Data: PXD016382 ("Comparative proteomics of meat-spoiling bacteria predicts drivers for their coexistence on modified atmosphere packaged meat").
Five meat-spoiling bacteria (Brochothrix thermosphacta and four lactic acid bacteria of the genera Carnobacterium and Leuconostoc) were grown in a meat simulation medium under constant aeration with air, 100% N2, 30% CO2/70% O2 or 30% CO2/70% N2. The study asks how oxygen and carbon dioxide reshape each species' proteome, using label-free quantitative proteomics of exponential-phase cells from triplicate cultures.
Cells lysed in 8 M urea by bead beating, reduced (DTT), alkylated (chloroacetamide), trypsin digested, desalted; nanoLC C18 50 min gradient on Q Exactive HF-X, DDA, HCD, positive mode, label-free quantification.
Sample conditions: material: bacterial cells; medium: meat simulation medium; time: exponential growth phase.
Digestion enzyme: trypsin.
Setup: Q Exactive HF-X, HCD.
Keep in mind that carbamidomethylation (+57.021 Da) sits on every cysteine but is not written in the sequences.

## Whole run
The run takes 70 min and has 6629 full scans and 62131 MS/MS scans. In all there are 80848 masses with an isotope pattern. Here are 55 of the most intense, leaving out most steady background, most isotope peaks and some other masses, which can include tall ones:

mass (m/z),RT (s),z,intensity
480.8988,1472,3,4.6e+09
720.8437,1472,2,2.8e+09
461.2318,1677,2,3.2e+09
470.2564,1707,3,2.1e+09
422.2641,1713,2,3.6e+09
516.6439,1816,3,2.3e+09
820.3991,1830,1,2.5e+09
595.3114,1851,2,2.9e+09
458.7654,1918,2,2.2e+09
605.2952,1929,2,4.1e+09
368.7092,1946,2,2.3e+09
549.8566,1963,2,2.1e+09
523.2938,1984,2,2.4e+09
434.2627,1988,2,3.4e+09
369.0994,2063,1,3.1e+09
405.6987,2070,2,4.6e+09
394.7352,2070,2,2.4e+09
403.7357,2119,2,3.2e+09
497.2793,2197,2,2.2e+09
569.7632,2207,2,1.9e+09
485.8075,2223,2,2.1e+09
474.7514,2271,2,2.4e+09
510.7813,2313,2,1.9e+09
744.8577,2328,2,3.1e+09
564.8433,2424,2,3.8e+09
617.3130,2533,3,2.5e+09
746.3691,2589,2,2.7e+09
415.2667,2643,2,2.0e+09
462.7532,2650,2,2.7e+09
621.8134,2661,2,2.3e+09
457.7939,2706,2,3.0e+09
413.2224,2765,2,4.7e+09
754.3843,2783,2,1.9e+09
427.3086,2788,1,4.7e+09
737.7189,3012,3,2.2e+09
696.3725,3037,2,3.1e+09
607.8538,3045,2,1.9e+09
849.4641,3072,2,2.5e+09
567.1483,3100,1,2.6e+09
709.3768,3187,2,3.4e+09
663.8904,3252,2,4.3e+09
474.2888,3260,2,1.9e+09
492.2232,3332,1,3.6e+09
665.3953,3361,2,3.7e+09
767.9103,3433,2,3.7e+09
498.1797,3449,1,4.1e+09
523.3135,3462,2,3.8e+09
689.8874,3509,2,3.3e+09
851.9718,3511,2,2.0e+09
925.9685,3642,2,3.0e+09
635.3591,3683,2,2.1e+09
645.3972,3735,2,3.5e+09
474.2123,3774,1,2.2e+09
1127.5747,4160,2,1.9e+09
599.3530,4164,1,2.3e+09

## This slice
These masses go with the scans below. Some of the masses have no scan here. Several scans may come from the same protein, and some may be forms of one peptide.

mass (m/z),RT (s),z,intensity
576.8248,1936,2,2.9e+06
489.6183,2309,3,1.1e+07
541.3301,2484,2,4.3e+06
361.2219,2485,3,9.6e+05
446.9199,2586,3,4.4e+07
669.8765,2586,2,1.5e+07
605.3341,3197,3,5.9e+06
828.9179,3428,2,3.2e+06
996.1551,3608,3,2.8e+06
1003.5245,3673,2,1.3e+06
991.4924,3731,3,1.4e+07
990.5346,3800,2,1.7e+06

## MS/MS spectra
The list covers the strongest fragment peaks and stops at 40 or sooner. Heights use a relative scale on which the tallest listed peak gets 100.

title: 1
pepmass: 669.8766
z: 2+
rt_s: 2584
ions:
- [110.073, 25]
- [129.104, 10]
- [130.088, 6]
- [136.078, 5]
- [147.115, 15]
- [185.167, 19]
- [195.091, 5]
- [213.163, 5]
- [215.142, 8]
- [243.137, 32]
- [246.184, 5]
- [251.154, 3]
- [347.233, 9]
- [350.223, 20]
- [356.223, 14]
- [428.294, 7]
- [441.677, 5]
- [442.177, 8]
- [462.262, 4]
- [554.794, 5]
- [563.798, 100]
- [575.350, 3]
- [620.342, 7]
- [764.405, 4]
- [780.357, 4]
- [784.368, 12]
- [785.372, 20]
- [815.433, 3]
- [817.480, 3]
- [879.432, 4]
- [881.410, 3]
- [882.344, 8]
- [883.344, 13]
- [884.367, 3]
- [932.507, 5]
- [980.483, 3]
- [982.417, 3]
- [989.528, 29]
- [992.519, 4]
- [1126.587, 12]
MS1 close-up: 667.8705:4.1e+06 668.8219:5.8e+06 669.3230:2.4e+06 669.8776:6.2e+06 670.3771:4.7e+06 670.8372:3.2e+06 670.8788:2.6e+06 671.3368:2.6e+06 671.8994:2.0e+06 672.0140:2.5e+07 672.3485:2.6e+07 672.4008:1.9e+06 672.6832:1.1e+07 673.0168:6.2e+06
Annotated peaks: 147.115 [y1+ +K], 246.184 [y2+ +V], 347.233 [y3+ +T], 462.262 [y4+ +D], 575.350 [y5+ +L], 817.480 [y7+ +EI], 932.507 [y8+ +D], 989.528 [y9+ +G], 1126.587 [y10+ +H], 563.798 [y10++], 620.342 [y11++ +I], 213.163 [b2+ +VI], 350.223 [b3+ +H], 764.405 [b7+], 992.519 [b9+ +LD], 129.104 [y1-H2O+], 130.088 [y1-NH3+], 554.794 [y10-H2O++], 185.167 [a2+], 195.091 [int(HG)], 215.142 [int(EI-CO)], 243.137 [int(EI)], 251.154 [int(IH)], 356.223 [int(EIL)], 110.073 [Imm-H]
Leading candidate: VIHGDEILDTVK (99%)
Source protein: PepSY domain-containing protein (RAK27_15650, A0AAW9JTB5)

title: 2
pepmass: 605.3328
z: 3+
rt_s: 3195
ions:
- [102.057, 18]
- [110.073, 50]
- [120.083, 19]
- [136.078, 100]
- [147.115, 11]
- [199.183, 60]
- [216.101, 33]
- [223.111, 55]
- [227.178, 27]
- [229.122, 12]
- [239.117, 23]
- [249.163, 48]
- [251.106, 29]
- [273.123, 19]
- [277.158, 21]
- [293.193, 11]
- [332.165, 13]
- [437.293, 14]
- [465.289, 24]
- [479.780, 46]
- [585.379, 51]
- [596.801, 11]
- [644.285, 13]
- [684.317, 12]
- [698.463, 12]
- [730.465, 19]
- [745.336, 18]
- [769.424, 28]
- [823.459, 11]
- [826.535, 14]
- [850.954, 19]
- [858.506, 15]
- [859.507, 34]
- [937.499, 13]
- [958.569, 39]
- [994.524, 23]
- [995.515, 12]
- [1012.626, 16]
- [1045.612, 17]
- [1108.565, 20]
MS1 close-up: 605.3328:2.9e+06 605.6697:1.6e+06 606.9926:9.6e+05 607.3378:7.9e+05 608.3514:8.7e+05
Annotated peaks: 585.379 [y5+], 293.193 [y5++], 698.463 [y6+ +L], 1012.626 [y9+ +SVQ], 769.424 [y13++], 850.954 [y14++ +Y], 277.158 [b2+ +IY], 249.163 [a2+], 110.073 [Imm-H], 136.078 [Imm-Y]
Leading candidate: IYLDCHSVQLPLTVR (90%)
Source protein: tRNA(Ile)-lysidine synthase (tilS, A0AAW9JWH2)

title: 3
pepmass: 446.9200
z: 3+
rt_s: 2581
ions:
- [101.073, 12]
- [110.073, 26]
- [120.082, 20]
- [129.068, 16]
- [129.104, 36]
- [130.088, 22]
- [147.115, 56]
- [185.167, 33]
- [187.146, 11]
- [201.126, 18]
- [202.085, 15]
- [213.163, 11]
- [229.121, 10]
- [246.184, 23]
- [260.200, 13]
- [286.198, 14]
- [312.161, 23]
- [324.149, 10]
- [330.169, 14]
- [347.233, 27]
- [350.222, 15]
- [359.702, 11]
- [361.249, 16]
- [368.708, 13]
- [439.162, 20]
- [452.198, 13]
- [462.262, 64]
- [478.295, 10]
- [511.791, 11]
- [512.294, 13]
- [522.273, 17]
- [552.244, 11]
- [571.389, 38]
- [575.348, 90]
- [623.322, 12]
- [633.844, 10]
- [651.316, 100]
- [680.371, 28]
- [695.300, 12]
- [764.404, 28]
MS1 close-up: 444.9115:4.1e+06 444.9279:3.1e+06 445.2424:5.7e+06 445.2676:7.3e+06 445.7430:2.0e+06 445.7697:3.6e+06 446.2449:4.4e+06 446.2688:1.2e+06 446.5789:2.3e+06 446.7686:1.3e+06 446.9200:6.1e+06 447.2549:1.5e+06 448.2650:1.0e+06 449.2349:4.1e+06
The same neutral mass as scan 1, at another charge and at about the same time. The peaks in common include scan 1's b2+, b3+, b7+, y1+, y2+, y3+, y4+ and y5+.
Annotated peaks: 147.115 [y1+ +K], 246.184 [y2+ +V], 347.233 [y3+ +T], 462.262 [y4+ +D], 575.348 [y5+ +L], 213.163 [b2+ +VI], 350.222 [b3+ +H], 522.273 [b5+ +GD], 651.316 [b6+ +E], 764.404 [b7+ +I], 129.104 [y1-H2O+], 130.088 [y1-NH3+], 185.167 [a2+], 623.322 [a6+], 201.126 [int(TV)], 229.121 [int(LD)], 312.161 [int(LDT-H2O)], 330.169 [int(LDT)], 439.162 [int(HGDE)], 110.073 [Imm-H]
Leading candidate: VIHGDEILDTVK (99%)
Source protein: PepSY domain-containing protein (RAK27_15650, A0AAW9JTB5)

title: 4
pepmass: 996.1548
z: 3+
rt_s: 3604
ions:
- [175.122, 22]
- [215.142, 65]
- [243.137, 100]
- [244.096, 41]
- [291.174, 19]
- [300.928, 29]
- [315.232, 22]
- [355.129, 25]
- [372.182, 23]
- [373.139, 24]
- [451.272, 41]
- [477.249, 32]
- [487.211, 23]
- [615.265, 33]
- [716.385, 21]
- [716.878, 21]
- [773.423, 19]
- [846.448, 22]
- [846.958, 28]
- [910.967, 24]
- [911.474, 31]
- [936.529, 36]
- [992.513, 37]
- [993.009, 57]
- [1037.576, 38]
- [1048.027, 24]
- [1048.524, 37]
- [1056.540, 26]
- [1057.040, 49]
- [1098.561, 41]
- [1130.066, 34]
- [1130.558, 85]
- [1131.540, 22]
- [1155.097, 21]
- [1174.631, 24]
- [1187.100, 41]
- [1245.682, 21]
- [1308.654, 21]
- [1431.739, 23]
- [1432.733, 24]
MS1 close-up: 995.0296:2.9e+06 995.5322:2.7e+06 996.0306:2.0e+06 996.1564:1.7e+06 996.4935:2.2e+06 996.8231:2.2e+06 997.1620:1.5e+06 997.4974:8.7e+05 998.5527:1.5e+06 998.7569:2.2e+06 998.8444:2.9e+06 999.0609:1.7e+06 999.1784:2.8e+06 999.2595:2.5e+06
Annotated peaks: 175.122 [y1+ +R], 451.272 [y3+ +LY], 936.529 [y8+], 1037.576 [y9+ +T], 1174.631 [y10+ +H], 1245.682 [y11+ +A], 1431.739 [y13+ +AD], 716.385 [y13++], 846.448 [y15++ +FI], 910.967 [y16++ +E], 992.513 [y17++ +Y], 1056.540 [y18++ +Q], 1130.066 [y19++ +M[+15.9949]], 243.137 [b2+ +IE], 372.182 [b3+ +E], 487.211 [b4+ +D], 615.265 [b5+ +Q], 1048.027 [y18-NH3++], 215.142 [a2+], 244.096 [int(DQ)], 355.129 [int(EDQ-H2O)], 373.139 [int(EDQ)], 846.958 [y15++ isotope], 911.474 [y16++ isotope], 993.009 [y17++ isotope], 1048.524 [y18-NH3++ isotope], 1057.040 [y18++ isotope], 1130.558 [y19++ isotope], 1432.733 [y13+ isotope]
Leading candidate: IEEDQLM[+15.9949]QYEFIADAHTGSILDLYR (99%)
Source protein: PepSY domain-containing protein (RAK27_15650, A0AAW9JTB5)

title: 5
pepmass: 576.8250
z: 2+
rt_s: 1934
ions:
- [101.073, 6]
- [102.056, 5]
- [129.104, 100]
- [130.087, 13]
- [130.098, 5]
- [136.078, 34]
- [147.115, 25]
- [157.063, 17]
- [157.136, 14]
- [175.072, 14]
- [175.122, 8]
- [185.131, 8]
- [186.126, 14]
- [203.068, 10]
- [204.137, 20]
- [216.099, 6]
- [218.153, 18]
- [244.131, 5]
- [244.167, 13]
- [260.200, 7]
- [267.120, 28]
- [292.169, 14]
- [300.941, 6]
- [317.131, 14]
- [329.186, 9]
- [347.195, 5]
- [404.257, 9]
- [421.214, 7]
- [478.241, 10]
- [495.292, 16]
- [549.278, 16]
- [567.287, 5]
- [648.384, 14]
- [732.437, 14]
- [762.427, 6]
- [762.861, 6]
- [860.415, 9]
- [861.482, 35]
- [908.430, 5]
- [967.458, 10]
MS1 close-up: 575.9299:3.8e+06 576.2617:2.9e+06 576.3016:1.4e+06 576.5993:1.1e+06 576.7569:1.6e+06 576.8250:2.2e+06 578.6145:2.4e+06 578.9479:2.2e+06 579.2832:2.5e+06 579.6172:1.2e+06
Annotated peaks: 147.115 [y1+ +K], 204.137 [y2+ +G], 404.257 [y4+ +SI], 732.437 [y7+ +SQL], 861.482 [y8+ +E], 495.292 [y9++ +K], 292.169 [b2+ +YK], 421.214 [b3+ +E], 129.104 [y1-H2O+], 130.087 [y1-NH3+], 186.126 [y2-H2O+], 329.186 [int(SQL)], 101.073 [Imm-Q], 102.056 [Imm-E], 136.078 [Imm-Y]
Leading candidate: YKESQLSIGK (99%)
Source protein: tRNA(Ile)-lysidine synthase (tilS, A0AAW9JWH2)

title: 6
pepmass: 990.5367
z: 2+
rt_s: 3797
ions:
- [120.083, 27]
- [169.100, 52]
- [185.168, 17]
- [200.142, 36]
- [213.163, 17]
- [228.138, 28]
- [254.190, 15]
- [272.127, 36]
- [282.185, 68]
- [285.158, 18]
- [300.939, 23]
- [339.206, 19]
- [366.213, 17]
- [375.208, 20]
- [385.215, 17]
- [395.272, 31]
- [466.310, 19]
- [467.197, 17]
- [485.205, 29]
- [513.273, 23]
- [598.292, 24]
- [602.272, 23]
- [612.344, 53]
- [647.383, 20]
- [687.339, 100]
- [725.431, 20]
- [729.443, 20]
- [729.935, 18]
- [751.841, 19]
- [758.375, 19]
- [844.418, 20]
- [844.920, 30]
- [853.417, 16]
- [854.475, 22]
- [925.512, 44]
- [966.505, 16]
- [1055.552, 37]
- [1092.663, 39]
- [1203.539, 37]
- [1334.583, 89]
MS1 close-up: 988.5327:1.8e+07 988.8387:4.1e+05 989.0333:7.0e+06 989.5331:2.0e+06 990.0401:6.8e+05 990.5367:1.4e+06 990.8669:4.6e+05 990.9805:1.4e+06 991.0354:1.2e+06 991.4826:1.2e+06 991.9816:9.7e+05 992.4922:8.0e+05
Annotated peaks: 687.339 [y7+], 758.375 [y8+ +A], 1055.552 [y11+ +PIS], 272.127 [b3+ +DGV], 385.215 [b4+ +L], 513.273 [b5+ +Q], 612.344 [b6+ +V], 725.431 [b7+ +I], 854.475 [b8+ +E], 925.512 [b9+ +A], 282.185 [int(API)], 485.205 [int(PNGSE)], 598.292 [int(PNGSEI)]
Leading candidate: DGVLQVIEAPISAPNGSEIA (90%)
Source protein: Methionine--tRNA ligase (metG, A0AAW9JS14)

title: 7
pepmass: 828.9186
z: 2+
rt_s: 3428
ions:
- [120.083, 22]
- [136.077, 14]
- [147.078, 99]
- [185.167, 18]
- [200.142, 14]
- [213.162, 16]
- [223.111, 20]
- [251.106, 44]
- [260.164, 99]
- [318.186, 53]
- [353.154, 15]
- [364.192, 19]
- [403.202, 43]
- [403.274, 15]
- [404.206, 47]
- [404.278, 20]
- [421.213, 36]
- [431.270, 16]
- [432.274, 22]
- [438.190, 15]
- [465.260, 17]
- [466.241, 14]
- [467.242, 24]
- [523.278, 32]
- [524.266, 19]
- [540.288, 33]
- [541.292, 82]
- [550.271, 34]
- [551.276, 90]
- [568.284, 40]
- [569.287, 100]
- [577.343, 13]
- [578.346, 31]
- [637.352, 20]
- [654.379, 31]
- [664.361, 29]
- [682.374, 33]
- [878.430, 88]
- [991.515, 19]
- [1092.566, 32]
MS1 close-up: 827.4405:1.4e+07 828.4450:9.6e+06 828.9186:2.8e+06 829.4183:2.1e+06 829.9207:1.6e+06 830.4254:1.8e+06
Annotated peaks: 878.430 [y7+], 991.515 [y8+ +L], 1092.566 [y9+ +T], 120.083 [Imm-F], 136.077 [Imm-Y]
Leading candidate: SNSYLTLPEGFICR (60%)
Source protein: tRNA(Ile)-lysidine synthase (tilS, A0AAW9JWH2), if the peptide is right

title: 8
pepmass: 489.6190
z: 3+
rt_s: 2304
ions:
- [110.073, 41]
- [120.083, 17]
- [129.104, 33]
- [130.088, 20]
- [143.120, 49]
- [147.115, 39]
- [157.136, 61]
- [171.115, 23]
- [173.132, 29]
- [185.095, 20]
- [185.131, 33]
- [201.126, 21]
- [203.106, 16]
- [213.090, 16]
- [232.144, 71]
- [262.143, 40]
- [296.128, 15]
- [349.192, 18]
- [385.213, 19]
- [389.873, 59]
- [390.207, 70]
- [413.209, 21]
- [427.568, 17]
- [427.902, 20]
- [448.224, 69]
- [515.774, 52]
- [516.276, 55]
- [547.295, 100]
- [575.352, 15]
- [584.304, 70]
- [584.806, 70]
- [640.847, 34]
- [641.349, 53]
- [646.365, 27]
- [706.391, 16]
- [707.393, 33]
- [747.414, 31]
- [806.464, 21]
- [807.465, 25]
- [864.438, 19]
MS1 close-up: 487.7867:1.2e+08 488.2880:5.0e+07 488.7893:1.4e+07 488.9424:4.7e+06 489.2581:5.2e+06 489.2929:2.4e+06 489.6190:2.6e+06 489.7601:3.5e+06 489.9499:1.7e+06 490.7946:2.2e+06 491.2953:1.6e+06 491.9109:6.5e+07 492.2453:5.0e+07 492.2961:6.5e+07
Annotated peaks: 147.115 [y1+ +K], 390.207 [b7++], 130.088 [y1-NH3+], 110.073 [Imm-H]
Leading candidate: KVIHGDEILDTVK (60%)
Source protein: PepSY domain-containing protein (RAK27_15650, A0AAW9JTB5), if the peptide is right

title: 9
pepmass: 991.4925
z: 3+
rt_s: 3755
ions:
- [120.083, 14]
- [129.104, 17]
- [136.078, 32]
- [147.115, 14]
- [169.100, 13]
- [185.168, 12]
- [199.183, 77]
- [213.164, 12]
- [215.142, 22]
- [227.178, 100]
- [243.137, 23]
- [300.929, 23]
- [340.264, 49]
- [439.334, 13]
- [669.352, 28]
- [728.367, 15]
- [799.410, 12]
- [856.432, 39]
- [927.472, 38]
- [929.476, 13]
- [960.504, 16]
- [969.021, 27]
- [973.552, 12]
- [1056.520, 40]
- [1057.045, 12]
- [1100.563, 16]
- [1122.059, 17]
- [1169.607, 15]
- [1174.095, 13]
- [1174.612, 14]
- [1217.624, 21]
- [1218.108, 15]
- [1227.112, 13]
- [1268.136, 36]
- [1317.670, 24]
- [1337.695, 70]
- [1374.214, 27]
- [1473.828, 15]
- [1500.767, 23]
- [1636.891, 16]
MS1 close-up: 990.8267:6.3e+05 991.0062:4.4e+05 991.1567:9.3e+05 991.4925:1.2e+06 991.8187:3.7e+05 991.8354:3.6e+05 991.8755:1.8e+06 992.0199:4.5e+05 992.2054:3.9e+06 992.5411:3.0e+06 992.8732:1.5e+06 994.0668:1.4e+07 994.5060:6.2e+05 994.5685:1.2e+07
Annotated peaks: 1174.612 [y10+], 1056.520 [y18++], 1122.059 [y19++ +M], 243.137 [b2+ +IE], 215.142 [a2+], 120.083 [Imm-F], 136.078 [Imm-Y]
Leading candidate: IEEDQLMQYEFIADAHTGSILDLYR isolated at M+2 (55%)
Source protein: PepSY domain-containing protein (RAK27_15650, A0AAW9JTB5), if the peptide is right

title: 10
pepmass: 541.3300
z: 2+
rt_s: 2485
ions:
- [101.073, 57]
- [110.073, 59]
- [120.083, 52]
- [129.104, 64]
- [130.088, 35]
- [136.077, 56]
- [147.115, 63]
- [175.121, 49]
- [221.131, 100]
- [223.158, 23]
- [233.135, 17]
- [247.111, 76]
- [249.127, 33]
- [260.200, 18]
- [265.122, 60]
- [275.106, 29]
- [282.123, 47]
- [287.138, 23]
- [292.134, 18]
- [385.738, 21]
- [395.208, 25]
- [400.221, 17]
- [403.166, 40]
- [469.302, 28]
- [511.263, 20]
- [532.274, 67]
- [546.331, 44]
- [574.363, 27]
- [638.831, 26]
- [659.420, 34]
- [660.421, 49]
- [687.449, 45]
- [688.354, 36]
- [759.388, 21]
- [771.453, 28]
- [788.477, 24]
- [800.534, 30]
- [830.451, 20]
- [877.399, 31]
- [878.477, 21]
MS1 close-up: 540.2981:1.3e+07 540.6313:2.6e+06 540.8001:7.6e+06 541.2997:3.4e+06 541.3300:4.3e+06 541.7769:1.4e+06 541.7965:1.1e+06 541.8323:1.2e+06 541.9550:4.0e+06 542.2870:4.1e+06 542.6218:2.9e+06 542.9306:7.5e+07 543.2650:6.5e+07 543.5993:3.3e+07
Annotated peaks: 147.115 [y1+ +K], 260.200 [y2+ +I], 574.363 [y6+], 687.449 [y7+ +I], 800.534 [y8+ +L], 469.302 [y9++ +H], 282.123 [b3+ +GSH], 395.208 [b4+ +L], 129.104 [y1-H2O+], 130.088 [y1-NH3+], 110.073 [Imm-H]
Leading candidate: GSHLIGISGIK (99%)
Source protein: tRNA(Ile)-lysidine synthase (tilS, A0AAW9JWH2)

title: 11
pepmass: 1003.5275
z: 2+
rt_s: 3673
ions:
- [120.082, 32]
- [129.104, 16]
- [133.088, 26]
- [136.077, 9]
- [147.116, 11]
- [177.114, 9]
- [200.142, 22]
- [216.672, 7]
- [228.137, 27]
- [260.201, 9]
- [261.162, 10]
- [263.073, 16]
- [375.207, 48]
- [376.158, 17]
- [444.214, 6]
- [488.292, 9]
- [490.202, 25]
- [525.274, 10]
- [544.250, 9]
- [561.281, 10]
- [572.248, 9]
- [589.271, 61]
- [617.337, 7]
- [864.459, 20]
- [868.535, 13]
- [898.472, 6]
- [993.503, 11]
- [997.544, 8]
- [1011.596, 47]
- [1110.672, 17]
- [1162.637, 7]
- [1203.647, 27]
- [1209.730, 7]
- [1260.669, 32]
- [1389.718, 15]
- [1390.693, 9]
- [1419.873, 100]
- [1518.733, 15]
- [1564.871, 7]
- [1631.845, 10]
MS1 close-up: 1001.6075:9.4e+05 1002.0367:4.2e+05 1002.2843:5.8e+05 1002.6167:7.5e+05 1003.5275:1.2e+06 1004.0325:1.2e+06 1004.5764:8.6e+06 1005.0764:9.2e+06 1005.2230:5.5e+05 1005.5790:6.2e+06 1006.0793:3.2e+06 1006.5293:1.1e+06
Annotated peaks: 147.116 [y1+ +K], 260.201 [y2+ +L], 864.459 [y7+], 993.503 [y8+ +E], 1203.647 [y10+ +PI], 1260.669 [y11+ +G], 1389.718 [y12+ +E], 1518.733 [y13+ +E], 1631.845 [y14+ +L], 228.137 [b2+ +NL], 375.207 [b3+ +F], 488.292 [b4+ +L], 617.337 [b5+ +E], 129.104 [y1-H2O+], 200.142 [a2+], 120.082 [Imm-F]
Leading candidate: NLFLEEGPIEGSW[+31.9898]IELK (80%)
Source protein: PepSY domain-containing protein (RAK27_15650, A0AAW9JTB5), if the peptide is right

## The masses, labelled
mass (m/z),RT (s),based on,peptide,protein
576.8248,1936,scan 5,YKESQLSIGK,tilS
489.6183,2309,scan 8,KVIHGDEILDTVK (uncertain),"PepSY domain-containing protein (A0AAW9JTB5), if the peptide is right"
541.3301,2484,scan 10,GSHLIGISGIK,tilS
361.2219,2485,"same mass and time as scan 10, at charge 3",GSHLIGISGIK,tilS
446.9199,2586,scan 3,VIHGDEILDTVK,PepSY domain-containing protein (A0AAW9JTB5)
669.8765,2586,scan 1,VIHGDEILDTVK,PepSY domain-containing protein (A0AAW9JTB5)
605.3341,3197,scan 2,IYLDCHSVQLPLTVR,tilS
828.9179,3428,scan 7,SNSYLTLPEGFICR (uncertain),"tilS, if the peptide is right"
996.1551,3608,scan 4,IEEDQLM[+15.9949]QYEFIADAHTGSILDLYR,PepSY domain-containing protein (A0AAW9JTB5)
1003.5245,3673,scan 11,NLFLEEGPIEGSW[+31.9898]IELK (uncertain),"PepSY domain-containing protein (A0AAW9JTB5), if the peptide is right"
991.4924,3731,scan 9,IEEDQLMQYEFIADAHTGSILDLYR isolated at M+2 (uncertain),"PepSY domain-containing protein (A0AAW9JTB5), if the peptide is right"
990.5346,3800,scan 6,DGVLQVIEAPISAPNGSEIA,metG

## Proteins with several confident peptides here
- Scans 1, 3 and 4: 2 peptides of PepSY domain-containing protein (RAK27_15650, A0AAW9JTB5). These scans cover residues 38-49 and 87-111 of its 112 residues. Scans 8, 9 and 11 may belong here too.
- Scans 2, 5 and 10: 3 peptides of tRNA(Ile)-lysidine synthase (tilS, A0AAW9JWH2). These scans cover residues 141-151, 373-387 and 440-449 of its 466 residues. Scan 7 may belong here too.